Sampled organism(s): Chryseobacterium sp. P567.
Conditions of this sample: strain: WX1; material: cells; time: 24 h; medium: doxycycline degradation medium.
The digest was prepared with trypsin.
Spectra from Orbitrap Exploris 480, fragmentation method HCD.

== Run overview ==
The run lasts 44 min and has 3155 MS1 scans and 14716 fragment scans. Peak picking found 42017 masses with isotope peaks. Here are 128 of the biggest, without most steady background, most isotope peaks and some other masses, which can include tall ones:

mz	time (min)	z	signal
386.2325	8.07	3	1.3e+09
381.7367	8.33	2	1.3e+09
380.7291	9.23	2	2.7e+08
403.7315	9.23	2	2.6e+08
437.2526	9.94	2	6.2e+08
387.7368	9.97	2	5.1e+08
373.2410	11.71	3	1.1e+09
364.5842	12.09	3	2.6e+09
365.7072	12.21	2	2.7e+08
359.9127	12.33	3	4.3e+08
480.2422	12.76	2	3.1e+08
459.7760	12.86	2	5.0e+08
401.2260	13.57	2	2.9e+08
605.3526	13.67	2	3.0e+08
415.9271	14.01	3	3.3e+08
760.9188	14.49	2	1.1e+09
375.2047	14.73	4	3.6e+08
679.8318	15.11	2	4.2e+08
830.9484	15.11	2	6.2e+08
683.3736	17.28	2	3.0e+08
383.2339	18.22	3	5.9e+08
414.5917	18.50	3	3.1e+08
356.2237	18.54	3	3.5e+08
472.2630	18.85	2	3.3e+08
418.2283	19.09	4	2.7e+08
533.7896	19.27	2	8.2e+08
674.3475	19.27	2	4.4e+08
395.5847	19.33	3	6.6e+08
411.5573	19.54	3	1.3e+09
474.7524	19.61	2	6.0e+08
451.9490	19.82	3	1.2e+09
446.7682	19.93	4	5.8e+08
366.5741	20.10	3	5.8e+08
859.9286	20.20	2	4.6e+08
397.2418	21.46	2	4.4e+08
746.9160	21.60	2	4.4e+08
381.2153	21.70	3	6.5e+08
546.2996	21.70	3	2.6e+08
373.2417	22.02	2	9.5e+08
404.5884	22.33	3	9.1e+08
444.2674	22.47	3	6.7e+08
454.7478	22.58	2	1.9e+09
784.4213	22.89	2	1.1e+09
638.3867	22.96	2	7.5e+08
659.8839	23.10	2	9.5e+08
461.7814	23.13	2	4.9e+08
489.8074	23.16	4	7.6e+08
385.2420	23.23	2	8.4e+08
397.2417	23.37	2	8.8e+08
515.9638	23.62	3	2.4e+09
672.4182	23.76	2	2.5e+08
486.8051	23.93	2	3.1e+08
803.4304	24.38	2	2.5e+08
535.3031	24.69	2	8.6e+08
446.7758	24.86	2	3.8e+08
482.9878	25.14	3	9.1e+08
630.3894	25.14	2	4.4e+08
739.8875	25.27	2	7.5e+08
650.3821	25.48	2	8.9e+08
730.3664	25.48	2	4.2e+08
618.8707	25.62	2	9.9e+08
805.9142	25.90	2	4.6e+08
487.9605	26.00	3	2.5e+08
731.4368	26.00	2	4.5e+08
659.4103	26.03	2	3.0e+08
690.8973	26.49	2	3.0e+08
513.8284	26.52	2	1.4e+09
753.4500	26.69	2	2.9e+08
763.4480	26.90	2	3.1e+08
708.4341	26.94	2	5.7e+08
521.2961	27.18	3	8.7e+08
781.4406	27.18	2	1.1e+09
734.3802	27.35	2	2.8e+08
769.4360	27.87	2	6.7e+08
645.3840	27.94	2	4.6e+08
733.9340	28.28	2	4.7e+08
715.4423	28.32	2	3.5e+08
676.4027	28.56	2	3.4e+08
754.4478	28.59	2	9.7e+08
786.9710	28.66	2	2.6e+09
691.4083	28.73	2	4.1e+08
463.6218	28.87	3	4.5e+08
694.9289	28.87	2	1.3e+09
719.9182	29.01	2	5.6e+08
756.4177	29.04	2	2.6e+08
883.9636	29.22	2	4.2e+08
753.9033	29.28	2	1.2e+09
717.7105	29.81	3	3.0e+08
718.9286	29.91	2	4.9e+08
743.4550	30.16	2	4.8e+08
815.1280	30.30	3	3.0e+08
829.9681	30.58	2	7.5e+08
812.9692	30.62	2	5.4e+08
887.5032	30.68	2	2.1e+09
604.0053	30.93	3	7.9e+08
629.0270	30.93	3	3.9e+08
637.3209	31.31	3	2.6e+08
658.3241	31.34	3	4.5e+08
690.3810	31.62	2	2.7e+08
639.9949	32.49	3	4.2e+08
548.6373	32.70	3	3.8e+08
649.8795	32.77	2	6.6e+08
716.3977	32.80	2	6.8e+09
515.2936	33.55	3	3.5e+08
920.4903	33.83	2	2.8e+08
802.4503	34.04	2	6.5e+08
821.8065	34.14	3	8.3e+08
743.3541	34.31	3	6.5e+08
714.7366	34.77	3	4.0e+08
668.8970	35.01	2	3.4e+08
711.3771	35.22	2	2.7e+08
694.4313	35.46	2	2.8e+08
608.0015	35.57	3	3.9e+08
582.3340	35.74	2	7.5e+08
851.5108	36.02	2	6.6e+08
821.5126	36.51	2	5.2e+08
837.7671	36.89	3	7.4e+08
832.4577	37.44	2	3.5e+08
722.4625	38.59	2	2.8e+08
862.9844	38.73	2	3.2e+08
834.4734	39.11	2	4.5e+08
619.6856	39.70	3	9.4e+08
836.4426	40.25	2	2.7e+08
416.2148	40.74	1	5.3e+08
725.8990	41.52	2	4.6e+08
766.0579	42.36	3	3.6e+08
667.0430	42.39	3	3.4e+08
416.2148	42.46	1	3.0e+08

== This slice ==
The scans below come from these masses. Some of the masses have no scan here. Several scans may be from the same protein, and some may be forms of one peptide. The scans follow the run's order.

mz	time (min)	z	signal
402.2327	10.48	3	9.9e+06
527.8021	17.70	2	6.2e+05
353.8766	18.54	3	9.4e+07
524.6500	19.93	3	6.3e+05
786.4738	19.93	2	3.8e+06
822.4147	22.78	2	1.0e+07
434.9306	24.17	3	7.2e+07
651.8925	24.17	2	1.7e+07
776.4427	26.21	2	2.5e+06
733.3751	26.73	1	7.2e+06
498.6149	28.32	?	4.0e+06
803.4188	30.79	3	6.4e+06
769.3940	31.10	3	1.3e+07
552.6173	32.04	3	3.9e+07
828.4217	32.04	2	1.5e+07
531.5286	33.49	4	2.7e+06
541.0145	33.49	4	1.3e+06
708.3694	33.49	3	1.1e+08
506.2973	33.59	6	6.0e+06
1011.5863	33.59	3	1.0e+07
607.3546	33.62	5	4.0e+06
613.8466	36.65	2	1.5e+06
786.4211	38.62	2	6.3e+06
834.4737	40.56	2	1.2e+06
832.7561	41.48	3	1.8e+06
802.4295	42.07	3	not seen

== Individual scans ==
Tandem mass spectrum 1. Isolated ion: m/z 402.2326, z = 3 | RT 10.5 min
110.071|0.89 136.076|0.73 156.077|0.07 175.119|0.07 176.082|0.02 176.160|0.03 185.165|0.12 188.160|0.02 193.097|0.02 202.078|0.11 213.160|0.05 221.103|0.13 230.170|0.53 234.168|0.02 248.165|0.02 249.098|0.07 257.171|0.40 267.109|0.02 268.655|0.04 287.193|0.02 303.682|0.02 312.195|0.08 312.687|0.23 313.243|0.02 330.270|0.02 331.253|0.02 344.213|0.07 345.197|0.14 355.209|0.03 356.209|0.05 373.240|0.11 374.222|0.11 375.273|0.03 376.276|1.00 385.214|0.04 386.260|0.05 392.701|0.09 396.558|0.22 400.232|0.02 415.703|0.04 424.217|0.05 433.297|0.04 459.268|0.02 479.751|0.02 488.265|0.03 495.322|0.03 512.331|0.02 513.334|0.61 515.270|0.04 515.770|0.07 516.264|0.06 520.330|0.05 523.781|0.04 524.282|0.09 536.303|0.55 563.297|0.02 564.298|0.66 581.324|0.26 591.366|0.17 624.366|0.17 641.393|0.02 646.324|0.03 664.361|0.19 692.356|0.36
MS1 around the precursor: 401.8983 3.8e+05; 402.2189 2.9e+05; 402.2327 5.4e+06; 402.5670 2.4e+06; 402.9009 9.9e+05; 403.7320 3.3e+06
Leading candidate: [TMT6plex]-GGGYQHK[TMT6plex] (95%)
Peak labels:
110.071,imm. H
136.076,imm. Y
230.170,cleaved tag
257.171,y2^2
287.193,b1
312.687,y3-17^2
344.213,b2
373.240,a3
376.276,y1
396.558,parent-17^3
495.322,y2-18
513.334,y2
536.303,a4
564.298,b4
624.366,y3-17
641.393,y3
664.361,a5
692.356,b5

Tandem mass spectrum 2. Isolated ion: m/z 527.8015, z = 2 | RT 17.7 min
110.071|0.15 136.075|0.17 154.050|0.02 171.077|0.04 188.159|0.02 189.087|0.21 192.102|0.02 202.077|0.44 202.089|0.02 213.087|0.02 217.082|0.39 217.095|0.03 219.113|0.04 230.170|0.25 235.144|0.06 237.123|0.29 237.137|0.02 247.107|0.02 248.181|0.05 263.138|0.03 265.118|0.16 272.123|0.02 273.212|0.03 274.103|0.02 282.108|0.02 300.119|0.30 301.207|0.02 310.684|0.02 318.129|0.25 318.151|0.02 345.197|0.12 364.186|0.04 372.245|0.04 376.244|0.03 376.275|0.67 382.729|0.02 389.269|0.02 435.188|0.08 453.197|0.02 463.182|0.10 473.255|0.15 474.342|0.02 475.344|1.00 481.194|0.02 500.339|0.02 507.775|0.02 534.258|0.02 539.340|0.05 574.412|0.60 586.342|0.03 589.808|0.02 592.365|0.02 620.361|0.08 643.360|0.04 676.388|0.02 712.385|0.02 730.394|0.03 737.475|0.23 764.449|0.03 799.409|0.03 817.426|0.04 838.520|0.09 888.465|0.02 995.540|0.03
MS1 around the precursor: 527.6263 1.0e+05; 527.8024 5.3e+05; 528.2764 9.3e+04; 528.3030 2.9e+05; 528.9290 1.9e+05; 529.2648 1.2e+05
Leading candidate: SETYVVK[TMT6plex] (98%)
Peak labels:
136.075,imm. Y
189.087,a2
217.082,b2
230.170,cleaved tag
235.144,internal YV-28
237.123,internal TY-28
247.107,internal TY-18
263.138,internal YV
265.118,internal TY
300.119,b3-18
318.129,b3
364.186,internal TYV
376.275,y1
453.197,a4
463.182,b4-18
475.344,y2
481.194,b4
574.412,y3
737.475,y4
838.520,y5

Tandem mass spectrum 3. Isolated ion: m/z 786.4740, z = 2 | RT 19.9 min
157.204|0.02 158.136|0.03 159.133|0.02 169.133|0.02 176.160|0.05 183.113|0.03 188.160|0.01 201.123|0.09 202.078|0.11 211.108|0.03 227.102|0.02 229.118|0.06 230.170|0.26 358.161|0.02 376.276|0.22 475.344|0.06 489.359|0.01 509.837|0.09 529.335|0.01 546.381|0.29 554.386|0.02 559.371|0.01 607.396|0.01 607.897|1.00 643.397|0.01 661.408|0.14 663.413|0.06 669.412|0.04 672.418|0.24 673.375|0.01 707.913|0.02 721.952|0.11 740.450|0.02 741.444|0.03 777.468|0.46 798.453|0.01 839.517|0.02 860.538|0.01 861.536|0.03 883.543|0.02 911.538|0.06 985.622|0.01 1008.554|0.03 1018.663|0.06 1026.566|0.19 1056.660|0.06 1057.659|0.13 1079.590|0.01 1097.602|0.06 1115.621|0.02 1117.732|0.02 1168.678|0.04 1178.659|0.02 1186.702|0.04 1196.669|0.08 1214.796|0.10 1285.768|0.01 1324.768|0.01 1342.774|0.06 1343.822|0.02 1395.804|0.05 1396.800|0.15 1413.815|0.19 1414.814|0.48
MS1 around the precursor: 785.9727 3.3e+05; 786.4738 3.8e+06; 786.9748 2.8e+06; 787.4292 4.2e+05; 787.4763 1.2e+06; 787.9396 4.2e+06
Leading candidate: EVEPVK[TMT6plex]DAVK[TMT6plex] (99%)
Peak labels:
201.123,a2
211.108,b2-18
227.102,internal EP
229.118,b2
230.170,cleaved tag
358.161,b3
376.276,y1
475.344,y2
509.837,y5^2
546.381,y3
554.386,internal PVK[TMT6plex]
559.371,y6^2
607.897,y7^2
643.397,y4-18
661.408,y4
663.413,y8-18^2
669.412,internal PVK[TMT6plex]D
672.418,y8^2
721.952,y9^2
740.450,internal PVK[TMT6plex]DA
777.468,parent-18^2
839.517,internal PVK[TMT6plex]DAV
883.543,a6
911.538,b6
1008.554,b7-18
1018.663,y5
1026.566,b7
1079.590,b8-18
1097.602,b8
1117.732,y6
1168.678,a9
1178.659,b9-18
1196.669,b9
1214.796,y7
1343.822,y8

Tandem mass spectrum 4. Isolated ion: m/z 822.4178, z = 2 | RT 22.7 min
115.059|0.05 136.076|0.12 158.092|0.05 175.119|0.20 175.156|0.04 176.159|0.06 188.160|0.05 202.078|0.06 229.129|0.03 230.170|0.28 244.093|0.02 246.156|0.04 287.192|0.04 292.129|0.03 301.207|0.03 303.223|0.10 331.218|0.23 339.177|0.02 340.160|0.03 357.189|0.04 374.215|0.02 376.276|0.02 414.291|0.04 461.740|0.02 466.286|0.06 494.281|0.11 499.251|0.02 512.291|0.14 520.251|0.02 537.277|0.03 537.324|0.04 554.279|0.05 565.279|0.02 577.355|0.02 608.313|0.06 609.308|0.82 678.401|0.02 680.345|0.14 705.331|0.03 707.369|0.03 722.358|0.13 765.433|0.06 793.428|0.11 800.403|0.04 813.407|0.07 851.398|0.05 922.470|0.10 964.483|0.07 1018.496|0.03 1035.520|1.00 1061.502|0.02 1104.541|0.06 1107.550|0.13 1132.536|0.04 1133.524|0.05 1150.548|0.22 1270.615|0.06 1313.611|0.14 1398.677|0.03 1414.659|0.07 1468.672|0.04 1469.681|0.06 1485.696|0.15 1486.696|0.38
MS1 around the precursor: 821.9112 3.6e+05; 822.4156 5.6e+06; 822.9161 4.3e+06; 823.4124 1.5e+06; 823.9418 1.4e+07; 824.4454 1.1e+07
Leading candidate: [TMT6plex]-TYN[Deamidated]AIENAYQAR (99%)
Peak labels:
136.076,imm. Y
158.092,y1-17
175.119,y1
229.129,y2-17
230.170,cleaved tag
244.093,internal EN
246.156,y2
292.129,internal YQ
303.223,a1
331.218,b1
357.189,y3-17
374.215,y3
466.286,a2
494.281,b2
520.251,y4-17
537.277,y4
608.313,y5
609.308,b3
680.345,b4
705.331,y6-17
722.358,y6
765.433,a5
793.428,b5
813.407,parent-18^2
851.398,y7
922.470,b6
964.483,y8
1018.496,b7-18
1035.520,y9
1107.550,b8
1132.536,y10-18
1133.524,y10-17
1150.548,y10
1270.615,b9
1313.611,y11
1398.677,b10

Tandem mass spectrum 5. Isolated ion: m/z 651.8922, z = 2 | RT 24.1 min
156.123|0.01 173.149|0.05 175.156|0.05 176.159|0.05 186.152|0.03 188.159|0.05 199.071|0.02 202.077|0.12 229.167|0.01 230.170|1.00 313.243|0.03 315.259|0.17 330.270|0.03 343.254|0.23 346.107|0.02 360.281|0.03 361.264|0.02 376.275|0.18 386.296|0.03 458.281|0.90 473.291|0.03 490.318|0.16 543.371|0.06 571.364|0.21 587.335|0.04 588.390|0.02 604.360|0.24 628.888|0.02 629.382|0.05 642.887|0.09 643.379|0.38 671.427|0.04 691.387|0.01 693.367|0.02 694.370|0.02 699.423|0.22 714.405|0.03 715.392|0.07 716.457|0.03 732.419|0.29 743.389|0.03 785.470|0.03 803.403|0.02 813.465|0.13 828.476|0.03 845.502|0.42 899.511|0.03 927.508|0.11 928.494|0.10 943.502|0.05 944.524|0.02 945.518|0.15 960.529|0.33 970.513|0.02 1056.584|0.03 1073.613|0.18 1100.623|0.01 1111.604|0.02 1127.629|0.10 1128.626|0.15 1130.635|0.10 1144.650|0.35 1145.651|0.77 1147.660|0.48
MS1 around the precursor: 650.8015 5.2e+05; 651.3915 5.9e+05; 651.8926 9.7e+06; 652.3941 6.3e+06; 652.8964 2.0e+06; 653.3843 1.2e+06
Leading candidate: [TMT6plex]-LDIQNNK[TMT6plex] (95%)
Peak labels:
230.170,cleaved tag
315.259,a1
343.254,b1
376.275,y1
458.281,b2
473.291,y2-17
490.318,y2
543.371,a3
571.364,b3
587.335,y3-17
604.360,y3
642.887,parent-18^2
643.379,parent-17^2
671.427,a4
699.423,b4
714.405,y4-18
715.392,y4-17
732.419,y4
785.470,a5
813.465,b5
828.476,y5-17
845.502,y5
899.511,a6
927.508,b6
943.502,y6-17
960.529,y6

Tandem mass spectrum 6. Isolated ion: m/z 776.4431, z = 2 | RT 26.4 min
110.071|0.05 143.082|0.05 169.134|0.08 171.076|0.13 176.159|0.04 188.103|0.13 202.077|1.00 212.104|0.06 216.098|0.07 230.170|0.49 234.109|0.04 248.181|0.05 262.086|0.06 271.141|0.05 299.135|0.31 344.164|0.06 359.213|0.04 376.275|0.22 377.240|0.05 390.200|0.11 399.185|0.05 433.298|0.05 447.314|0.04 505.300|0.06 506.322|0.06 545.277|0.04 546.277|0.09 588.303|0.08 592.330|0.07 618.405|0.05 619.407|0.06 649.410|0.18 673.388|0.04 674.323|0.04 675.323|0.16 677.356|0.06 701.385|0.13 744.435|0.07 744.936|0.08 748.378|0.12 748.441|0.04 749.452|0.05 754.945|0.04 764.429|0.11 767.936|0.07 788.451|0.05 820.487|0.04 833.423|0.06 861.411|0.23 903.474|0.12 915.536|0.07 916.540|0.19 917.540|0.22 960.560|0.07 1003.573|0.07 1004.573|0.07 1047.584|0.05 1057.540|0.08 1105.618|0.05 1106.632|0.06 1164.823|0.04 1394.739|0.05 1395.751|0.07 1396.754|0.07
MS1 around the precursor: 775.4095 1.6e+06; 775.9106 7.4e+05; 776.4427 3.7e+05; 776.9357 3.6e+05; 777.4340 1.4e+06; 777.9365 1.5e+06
Leading candidate: [TMT6plex]-FQSPVN[Deamidated]TTAK[TMT6plex] (99%)
Peak labels:
230.170,cleaved tag
376.275,y1
377.240,b1
447.314,y2
505.300,b2
592.330,b3
649.410,y4
764.429,y5
767.936,parent-17^2
788.451,b5
903.474,b6
960.560,y7
1047.584,y8

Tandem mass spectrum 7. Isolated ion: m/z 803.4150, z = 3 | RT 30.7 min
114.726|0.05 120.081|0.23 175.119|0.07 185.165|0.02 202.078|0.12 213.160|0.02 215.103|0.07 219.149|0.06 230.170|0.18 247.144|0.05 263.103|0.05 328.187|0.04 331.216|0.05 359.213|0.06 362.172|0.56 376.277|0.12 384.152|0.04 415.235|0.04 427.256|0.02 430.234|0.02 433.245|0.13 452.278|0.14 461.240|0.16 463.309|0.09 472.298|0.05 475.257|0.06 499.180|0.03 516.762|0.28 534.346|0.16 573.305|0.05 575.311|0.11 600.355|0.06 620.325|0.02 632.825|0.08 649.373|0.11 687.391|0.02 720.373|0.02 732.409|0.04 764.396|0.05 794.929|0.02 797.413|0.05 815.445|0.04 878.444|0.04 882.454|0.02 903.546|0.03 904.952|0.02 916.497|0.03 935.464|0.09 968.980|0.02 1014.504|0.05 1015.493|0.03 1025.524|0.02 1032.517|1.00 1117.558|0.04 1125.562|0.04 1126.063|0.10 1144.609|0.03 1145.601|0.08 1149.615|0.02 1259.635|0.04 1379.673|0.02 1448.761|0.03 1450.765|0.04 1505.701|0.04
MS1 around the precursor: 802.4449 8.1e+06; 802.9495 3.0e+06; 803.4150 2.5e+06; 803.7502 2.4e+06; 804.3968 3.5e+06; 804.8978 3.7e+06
Leading candidate: [TMT6plex]-ELQSQTLDDMDLEK[TMT6plex]ER (99%)
Peak labels:
175.119,y1
230.170,cleaved tag
331.216,y3^2
359.213,b1
452.278,y5^2
472.298,b2
575.311,y7^2
600.355,b3
632.825,y8^2
687.391,b4
815.445,b5
903.546,y5
904.952,y13^2
916.497,b6
968.980,y14^2
1025.524,y15^2
1144.609,b8
1149.615,y7
1259.635,b9
1379.673,y9
1505.701,b11

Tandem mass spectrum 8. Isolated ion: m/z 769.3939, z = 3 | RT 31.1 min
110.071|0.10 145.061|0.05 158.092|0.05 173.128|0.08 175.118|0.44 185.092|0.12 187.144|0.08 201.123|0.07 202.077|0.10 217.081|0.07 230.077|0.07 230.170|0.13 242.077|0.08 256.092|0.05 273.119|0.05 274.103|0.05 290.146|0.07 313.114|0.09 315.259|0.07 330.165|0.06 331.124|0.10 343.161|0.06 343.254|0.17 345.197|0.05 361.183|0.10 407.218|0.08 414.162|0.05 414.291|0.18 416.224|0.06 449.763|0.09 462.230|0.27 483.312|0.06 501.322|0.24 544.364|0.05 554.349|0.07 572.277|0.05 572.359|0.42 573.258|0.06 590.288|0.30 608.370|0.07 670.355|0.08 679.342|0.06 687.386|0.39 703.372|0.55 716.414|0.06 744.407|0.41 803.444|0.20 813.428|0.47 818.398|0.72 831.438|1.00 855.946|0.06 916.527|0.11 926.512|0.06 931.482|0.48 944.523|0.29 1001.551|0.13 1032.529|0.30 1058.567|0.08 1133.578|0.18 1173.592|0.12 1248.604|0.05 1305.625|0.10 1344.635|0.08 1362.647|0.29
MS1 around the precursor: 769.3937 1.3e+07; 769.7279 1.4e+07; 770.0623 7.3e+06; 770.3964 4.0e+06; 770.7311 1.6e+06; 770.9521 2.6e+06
Leading candidate: [TMT6plex]-IASAN[Deamidated]GSIGGDTTLDIQTADR (99%)
Peak labels:
145.061,internal GS
158.092,y1-17
173.128,internal SI-28
175.118,y1
201.123,internal SI
217.081,internal DT
230.077,internal GGD
230.170,cleaved tag
256.092,internal SAN[Deamidated]-18
273.119,y2-17
274.103,internal SAN[Deamidated]
290.146,y2
315.259,a1
330.165,internal TLD
331.124,internal SAN[Deamidated]G
343.161,internal IGGD
343.254,b1
361.183,y3
414.291,b2
462.230,y4
483.312,b3-18
501.322,b3
544.364,a4
554.349,b4-18
572.277,y5-18
572.359,b4
573.258,y5-17
590.288,y5
670.355,b5-17
687.386,b5
703.372,y6
716.414,a6
744.407,b6
803.444,a7
813.428,b7-18
818.398,y7
831.438,b7
916.527,a8
926.512,b8-18
931.482,y8
944.523,b8
1001.551,b9
1032.529,y9
1058.567,b10
1133.578,y10
1173.592,b11
1248.604,y11
1305.625,y12
1344.635,y13-18
1362.647,y13

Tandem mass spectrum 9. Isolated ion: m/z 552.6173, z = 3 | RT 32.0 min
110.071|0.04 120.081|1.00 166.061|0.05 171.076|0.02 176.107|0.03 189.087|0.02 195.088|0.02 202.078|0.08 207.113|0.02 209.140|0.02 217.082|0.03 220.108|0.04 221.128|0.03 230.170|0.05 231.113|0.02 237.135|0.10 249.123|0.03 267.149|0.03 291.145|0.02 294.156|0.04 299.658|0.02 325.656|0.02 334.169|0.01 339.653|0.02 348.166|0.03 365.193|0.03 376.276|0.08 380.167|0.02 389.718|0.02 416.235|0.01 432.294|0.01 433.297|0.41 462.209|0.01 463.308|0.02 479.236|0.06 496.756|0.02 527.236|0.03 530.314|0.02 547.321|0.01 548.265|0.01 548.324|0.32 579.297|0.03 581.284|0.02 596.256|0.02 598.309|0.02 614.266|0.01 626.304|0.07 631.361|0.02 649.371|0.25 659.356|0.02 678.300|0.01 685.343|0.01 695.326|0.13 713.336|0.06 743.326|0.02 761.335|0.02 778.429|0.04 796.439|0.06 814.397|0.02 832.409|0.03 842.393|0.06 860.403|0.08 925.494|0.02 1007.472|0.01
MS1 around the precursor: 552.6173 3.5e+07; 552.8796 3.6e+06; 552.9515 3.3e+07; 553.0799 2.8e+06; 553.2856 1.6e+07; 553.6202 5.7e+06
Leading candidate: VHGANFSFFTDGK[TMT6plex] (99%)
Peak labels:
110.071,imm. H
120.081,imm. F
189.087,internal TD-28
195.088,internal HG
209.140,a2
217.082,internal TD
221.128,internal FT-28
230.170,cleaved tag
231.113,internal FT-18
237.135,b2
249.123,internal FT
294.156,b3
348.166,b7-18^2
365.193,b4
376.276,y1
380.167,internal HGAN
389.718,y5-18^2
433.297,y2
462.209,b5-17
479.236,b5
530.314,y3-18
548.324,y3
598.309,a6
626.304,b6
631.361,y4-18
649.371,y4
685.343,a7
695.326,b7-18
713.336,b7
778.429,y5-18
796.439,y5
832.409,a8
842.393,b8-18
860.403,b8
925.494,y6-18
1007.472,b9

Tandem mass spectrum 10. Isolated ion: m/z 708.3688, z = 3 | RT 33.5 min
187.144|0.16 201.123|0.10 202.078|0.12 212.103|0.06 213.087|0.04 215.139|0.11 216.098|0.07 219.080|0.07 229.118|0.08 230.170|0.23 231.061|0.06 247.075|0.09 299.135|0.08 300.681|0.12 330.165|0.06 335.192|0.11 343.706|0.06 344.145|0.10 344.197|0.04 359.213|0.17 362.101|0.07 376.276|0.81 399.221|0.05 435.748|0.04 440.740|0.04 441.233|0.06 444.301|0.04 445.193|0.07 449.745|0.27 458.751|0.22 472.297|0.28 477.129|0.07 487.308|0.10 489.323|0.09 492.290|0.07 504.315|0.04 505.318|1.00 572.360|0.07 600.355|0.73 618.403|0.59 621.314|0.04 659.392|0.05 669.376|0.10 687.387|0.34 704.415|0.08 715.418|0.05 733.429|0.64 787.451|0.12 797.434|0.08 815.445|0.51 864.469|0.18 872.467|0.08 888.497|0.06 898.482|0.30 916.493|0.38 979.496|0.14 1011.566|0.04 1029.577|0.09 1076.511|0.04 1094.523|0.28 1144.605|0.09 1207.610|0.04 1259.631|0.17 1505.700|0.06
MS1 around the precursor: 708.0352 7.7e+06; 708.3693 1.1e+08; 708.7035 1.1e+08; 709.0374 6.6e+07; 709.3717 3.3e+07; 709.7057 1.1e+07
Against scan 7, this peptide measures about 285.14 Da lighter. Shared peaks include that scan's b2, b3, b4, b5, b6, b8, b9 and b11. Shifted by that mass: scan 7's y5 to 618.403 (y3 here), y7 to 864.469 (y5 here), y9 to 1094.523 (y7 here).
Leading candidate: [TMT6plex]-ELQSQTLDDMDLEK[TMT6plex] (99%)
Peak labels:
187.144,internal TL-28
201.123,internal LD-28
215.139,internal TL
216.098,internal QS
219.080,internal DM-28
229.118,internal LD
230.170,cleaved tag
231.061,internal DD
247.075,internal DM
330.165,internal TLD
344.145,internal LDD
359.213,b1
362.101,internal DDM
376.276,y1
444.301,a2
445.193,internal TLDD
472.297,b2
477.129,internal DDMD
487.308,y2-18
505.318,y2
572.360,a3
600.355,b3
618.403,y3
659.392,a4
669.376,b4-18
687.387,b4
715.418,y4-18
733.429,y4
787.451,a5
797.434,b5-18
815.445,b5
864.469,y5
888.497,a6
898.482,b6-18
916.493,b6
979.496,y6
1011.566,b7-18
1029.577,b7
1076.511,y7-18
1094.523,y7
1144.605,b8
1207.610,y8
1259.631,b9
1505.700,b11

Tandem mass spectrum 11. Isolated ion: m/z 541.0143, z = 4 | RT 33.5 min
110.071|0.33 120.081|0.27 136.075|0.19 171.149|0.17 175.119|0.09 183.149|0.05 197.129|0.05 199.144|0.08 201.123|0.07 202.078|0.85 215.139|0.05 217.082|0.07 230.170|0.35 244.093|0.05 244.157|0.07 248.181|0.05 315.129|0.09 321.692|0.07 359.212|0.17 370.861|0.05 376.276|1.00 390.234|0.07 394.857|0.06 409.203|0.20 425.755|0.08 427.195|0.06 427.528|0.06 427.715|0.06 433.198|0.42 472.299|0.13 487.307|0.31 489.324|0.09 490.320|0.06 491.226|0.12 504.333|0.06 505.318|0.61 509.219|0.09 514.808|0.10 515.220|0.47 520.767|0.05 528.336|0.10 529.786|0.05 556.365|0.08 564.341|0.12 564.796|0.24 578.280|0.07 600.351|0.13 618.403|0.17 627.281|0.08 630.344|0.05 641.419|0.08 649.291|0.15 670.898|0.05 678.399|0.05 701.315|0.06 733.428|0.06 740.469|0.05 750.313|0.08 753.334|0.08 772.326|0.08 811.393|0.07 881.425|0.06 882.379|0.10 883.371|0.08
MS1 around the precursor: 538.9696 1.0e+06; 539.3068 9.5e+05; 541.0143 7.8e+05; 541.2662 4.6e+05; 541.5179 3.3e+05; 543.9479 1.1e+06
Against scan 10, the neutral mass is about 37.94 Da heavier. Recurring here: that scan's b1, b2, b3, y1, y2, y3 and y4.
Leading candidate: [TMT6plex]-ELQSQTLDDMDLEK[TMT6plex] + a calcium ion in place of two protons (+37.947 Da) (site open) (90%)
Peak labels:
230.170,cleaved tag
244.157,y2-18^2
359.212,b1
376.276,y1
472.299,b2
487.307,y2-18
505.318,y2
509.219,y6^2
600.351,b3
618.403,y3
733.428,y4

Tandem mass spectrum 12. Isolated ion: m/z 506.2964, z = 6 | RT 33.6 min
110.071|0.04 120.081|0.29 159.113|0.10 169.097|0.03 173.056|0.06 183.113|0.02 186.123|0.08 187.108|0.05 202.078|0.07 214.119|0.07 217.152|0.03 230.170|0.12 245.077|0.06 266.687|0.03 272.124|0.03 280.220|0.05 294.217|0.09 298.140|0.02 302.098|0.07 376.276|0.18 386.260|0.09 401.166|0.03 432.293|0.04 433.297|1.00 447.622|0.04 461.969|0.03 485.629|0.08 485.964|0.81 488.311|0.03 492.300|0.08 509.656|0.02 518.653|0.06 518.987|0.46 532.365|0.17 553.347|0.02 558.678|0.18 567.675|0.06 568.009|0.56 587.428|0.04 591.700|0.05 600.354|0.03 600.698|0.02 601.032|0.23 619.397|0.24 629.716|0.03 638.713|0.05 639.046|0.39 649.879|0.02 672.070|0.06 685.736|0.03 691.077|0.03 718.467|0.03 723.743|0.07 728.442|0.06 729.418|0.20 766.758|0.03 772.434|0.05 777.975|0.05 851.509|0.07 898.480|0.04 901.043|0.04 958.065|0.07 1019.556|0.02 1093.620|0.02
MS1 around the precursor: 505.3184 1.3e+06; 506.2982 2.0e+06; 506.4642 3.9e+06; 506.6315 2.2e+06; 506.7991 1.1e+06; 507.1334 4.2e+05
Leading candidate: [TMT6plex]-K[TMT6plex]PSPDK[TMT6plex]DVFVNVGDEVSVGK[TMT6plex] (99%)
Peak labels:
120.081,imm. F
159.113,internal VS-28
169.097,internal VS-18
173.056,internal GD
186.123,internal VN-28
187.108,internal VS
214.119,internal VN
217.152,y2^2
230.170,cleaved tag
245.077,internal DE
266.687,y3^2
272.124,internal VGD
294.217,b1^2
302.098,internal GDE
376.276,y1
386.260,b3^2
401.166,internal VGDE
433.297,y2
447.622,b6^3
485.964,b7^3
492.300,b5^2
518.987,b8^3
532.365,y3
568.009,b9^3
587.428,b1
601.032,b10^3
619.397,y4
639.046,b11^3
672.070,b12^3
691.077,b13^3
718.467,y5
728.442,b7^2
729.418,b14^3
772.434,b15^3
777.975,b8^2
851.509,b9^2
901.043,b10^2
958.065,b11^2
1019.556,y8
1093.620,b14^2

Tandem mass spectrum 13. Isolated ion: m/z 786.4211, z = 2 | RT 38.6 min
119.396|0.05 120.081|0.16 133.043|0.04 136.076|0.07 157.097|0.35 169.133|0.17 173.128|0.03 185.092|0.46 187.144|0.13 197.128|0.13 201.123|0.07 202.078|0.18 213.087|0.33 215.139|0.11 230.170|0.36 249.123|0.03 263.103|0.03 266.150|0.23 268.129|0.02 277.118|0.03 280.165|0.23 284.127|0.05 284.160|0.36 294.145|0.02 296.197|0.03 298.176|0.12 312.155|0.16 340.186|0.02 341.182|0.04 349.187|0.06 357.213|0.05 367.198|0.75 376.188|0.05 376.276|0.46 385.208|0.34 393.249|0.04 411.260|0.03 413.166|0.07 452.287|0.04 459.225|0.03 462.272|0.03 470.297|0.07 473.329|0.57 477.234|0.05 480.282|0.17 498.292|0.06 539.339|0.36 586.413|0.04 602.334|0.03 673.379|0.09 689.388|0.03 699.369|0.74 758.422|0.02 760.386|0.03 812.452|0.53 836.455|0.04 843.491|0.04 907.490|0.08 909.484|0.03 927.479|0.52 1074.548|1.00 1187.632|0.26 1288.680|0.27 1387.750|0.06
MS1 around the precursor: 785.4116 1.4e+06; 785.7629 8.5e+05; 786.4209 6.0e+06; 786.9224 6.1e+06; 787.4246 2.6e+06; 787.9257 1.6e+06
Leading candidate: SPVTIFDIC[Carbamidomethyl]YK[TMT6plex] (99%)
Peak labels:
120.081,imm. F
133.043,imm. C(cam)
136.076,imm. Y
157.097,a2
169.133,internal PV-28
173.128,internal VT-28
185.092,b2
187.144,internal TI-28
197.128,internal PV
201.123,internal VT
215.139,internal TI
230.170,cleaved tag
263.103,internal FD
266.150,b3-18
280.165,internal PVT-18
284.160,b3
298.176,internal PVT
357.213,a4
367.198,b4-18
376.188,internal IFD
376.276,y1
385.208,b4
411.260,internal PVTI
470.297,a5
477.234,internal TIFD
480.282,b5-18
498.292,b5
539.339,y2
699.369,y3
760.386,b7
812.452,y4
927.479,y5
1074.548,y6
1187.632,y7
1288.680,y8
1387.750,y9

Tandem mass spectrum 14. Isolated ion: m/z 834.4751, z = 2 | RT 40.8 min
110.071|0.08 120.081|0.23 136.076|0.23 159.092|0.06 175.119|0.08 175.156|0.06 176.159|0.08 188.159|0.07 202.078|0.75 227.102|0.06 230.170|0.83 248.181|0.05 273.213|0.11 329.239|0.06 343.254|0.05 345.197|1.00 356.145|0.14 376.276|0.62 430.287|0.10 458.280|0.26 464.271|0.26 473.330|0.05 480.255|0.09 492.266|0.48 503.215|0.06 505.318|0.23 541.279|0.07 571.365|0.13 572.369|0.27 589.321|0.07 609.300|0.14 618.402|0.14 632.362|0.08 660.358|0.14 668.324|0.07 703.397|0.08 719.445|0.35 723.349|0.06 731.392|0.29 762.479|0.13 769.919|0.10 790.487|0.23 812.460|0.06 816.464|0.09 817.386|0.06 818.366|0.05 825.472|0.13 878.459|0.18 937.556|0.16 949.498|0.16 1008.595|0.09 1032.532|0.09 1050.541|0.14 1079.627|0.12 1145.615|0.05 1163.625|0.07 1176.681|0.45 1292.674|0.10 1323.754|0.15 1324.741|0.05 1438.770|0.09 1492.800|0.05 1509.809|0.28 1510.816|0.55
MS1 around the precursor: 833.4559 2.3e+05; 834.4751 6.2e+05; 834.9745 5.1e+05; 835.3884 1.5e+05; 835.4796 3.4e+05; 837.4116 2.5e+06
Leading candidate: [TMT6plex]-DFPAAFATIEK[TMT6plex] (99%)
Peak labels:
120.081,imm. F
230.170,cleaved tag
345.197,b1
376.276,y1
464.271,a2
492.266,b2
505.318,y2
589.321,b3
618.402,y3
632.362,a4
660.358,b4
703.397,a5
719.445,y4
731.392,b5
790.487,y5
825.472,parent-18^2
878.459,b6
937.556,y6
949.498,b7
1008.595,y7
1032.532,b8-18
1050.541,b8
1079.627,y8
1145.615,b9-18
1163.625,b9
1176.681,y9
1292.674,b10
1323.754,y10

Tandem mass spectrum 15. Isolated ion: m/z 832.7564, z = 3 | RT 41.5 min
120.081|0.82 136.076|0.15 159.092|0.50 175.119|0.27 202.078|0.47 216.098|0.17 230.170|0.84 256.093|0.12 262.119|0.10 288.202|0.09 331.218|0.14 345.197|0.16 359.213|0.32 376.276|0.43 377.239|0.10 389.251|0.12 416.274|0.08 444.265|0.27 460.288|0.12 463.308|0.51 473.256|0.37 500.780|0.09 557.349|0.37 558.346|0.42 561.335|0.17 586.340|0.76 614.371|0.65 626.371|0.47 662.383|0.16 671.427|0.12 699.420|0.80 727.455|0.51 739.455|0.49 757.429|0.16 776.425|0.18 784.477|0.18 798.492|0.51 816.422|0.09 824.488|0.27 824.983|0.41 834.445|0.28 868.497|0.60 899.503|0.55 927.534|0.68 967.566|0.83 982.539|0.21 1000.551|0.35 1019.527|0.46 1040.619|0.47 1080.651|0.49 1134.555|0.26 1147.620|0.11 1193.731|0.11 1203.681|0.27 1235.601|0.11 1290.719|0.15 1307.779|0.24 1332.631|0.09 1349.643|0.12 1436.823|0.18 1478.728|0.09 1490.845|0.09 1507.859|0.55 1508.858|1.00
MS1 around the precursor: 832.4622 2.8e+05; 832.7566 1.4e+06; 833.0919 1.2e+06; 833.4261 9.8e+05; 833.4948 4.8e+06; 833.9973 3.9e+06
Leading candidate: [TMT6plex]-DVLGLGDTFNTDWGNTTATLR (99%)
Peak labels:
120.081,imm. F
159.092,imm. W
175.119,y1
230.170,cleaved tag
288.202,y2
345.197,b1
389.251,y3
416.274,a2
444.265,b2
460.288,y4
557.349,b3
561.335,y5
614.371,b4
662.383,y6
727.455,b5
776.425,y7
784.477,b6
816.422,y8-17
899.503,b7
982.539,b8-18
1000.551,b8
1019.527,y9
1134.555,y10
1147.620,b9
1235.601,y11
1349.643,y12
Probable co-eluting peptide: [TMT6plex]-ENLIVELYSK[TMT6plex] (2+), giving y1 376.276, y2 463.308, b2 473.256, b3 586.340, y3 626.371, b4 699.420, y4 739.455, b5 798.492, y5 868.497, b6 927.534, y6 967.566, b7 1040.619, y7 1080.651, y8 1193.731, b8 1203.681, b9 1290.719, y9 1307.779

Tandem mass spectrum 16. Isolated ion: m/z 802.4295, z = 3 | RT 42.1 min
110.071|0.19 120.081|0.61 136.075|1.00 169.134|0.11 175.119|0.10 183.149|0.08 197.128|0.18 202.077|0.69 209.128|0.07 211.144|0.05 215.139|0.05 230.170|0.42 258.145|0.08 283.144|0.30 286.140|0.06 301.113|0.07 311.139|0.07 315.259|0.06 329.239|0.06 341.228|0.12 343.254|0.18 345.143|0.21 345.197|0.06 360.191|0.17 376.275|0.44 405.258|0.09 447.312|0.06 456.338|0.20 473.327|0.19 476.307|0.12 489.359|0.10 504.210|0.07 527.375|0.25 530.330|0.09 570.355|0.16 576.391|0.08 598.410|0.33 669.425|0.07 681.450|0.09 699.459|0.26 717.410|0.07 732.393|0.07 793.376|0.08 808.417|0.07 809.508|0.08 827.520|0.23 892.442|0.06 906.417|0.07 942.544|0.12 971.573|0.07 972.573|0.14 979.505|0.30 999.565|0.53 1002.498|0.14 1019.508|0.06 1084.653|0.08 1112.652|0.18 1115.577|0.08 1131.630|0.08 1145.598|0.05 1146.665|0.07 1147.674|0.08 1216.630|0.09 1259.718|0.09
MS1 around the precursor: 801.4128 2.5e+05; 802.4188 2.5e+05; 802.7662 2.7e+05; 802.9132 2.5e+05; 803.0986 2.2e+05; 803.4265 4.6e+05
Leading candidate: [TMT6plex]-VFPGSFDPITLGHYDIIER (95%)
Peak labels:
110.071,imm. H
120.081,imm. F
136.075,imm. Y
175.119,y1
209.128,y3^2
230.170,cleaved tag
329.239,b1
476.307,b2
504.210,internal PGSFD
530.330,y4
717.410,b5
808.417,y6
979.505,b7
1002.498,y8
1115.577,y9
1216.630,y10

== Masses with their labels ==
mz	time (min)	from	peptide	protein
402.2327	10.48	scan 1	[TMT6plex]-GGGYQHK[TMT6plex]	RNA ligase (ATP) (A0A411DPP0)
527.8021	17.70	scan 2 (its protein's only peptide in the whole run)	SETYVVK[TMT6plex]	Right-handed parallel beta-helix repeat-containing protein (A0AAD0YUL1) (rests on one peptide)
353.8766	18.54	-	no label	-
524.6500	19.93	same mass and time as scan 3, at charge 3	EVEPVK[TMT6plex]DAVK[TMT6plex]	RNA ligase (ATP) (A0A411DPP0)
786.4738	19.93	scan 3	EVEPVK[TMT6plex]DAVK[TMT6plex]	RNA ligase (ATP) (A0A411DPP0)
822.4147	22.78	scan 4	[TMT6plex]-TYN[Deamidated]AIENAYQAR	RNA ligase (ATP) (A0A411DPP0)
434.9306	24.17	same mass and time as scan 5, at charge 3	[TMT6plex]-LDIQNNK[TMT6plex]	TlpA family protein disulfide reductase (A0A411DSN1)
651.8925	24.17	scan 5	[TMT6plex]-LDIQNNK[TMT6plex]	TlpA family protein disulfide reductase (A0A411DSN1)
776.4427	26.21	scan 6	[TMT6plex]-FQSPVN[Deamidated]TTAK[TMT6plex]	TlpA family protein disulfide reductase (A0A411DSN1)
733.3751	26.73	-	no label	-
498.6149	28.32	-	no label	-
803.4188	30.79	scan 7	[TMT6plex]-ELQSQTLDDMDLEK[TMT6plex]ER	lepA
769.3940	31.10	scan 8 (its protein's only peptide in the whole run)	[TMT6plex]-IASAN[Deamidated]GSIGGDTTLDIQTADR	T9SS type A sorting domain-containing protein (A0A411DLX3) (rests on one peptide)
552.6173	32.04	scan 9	VHGANFSFFTDGK[TMT6plex]	RNA ligase (ATP) (A0A411DPP0)
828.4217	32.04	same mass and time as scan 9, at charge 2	VHGANFSFFTDGK[TMT6plex]	RNA ligase (ATP) (A0A411DPP0)
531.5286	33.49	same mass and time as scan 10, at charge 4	[TMT6plex]-ELQSQTLDDMDLEK[TMT6plex]	lepA
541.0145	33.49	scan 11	[TMT6plex]-ELQSQTLDDMDLEK[TMT6plex] + a calcium ion in place of two protons (+37.947 Da) (site open)	lepA
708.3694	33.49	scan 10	[TMT6plex]-ELQSQTLDDMDLEK[TMT6plex]	lepA
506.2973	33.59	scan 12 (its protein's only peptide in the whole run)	[TMT6plex]-K[TMT6plex]PSPDK[TMT6plex]DVFVNVGDEVSVGK[TMT6plex]	accB (rests on one peptide)
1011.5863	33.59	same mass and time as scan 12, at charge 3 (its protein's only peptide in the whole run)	[TMT6plex]-K[TMT6plex]PSPDK[TMT6plex]DVFVNVGDEVSVGK[TMT6plex]	accB (rests on one peptide)
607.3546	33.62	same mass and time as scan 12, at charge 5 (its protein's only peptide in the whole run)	[TMT6plex]-K[TMT6plex]PSPDK[TMT6plex]DVFVNVGDEVSVGK[TMT6plex]	accB (rests on one peptide)
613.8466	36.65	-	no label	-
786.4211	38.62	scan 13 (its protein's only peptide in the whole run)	SPVTIFDIC[Carbamidomethyl]YK[TMT6plex]	purC (rests on one peptide)
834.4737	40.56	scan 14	[TMT6plex]-DFPAAFATIEK[TMT6plex]	a variant or close relative of RNA ligase (ATP) (A0A411DPP0)
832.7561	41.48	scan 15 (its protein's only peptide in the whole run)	[TMT6plex]-DVLGLGDTFNTDWGNTTATLR	TonB-dependent receptor (A0A411DKP0) (rests on one peptide)
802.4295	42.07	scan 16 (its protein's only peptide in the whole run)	[TMT6plex]-VFPGSFDPITLGHYDIIER	coaD (rests on one peptide)

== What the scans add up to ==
- Scans 1, 3, 4, 9 and 14: 5 peptides of RNA ligase (ATP) (EU348_14590, A0A411DPP0, Chryseobacterium indologenes) or of its close relatives.
- Scans 5 and 6: 2 peptides of TlpA family protein disulfide reductase (EU348_20220, A0A411DSN1, Chryseobacterium indologenes). These scans cover residues 94-100 and 306-315 of its 430 residues.
- Scans 7, 10 and 11: 2 peptides of Elongation factor 4 (lepA, A0A411DS79, Chryseobacterium indologenes). These scans cover residues 35-50 of its 598 residues.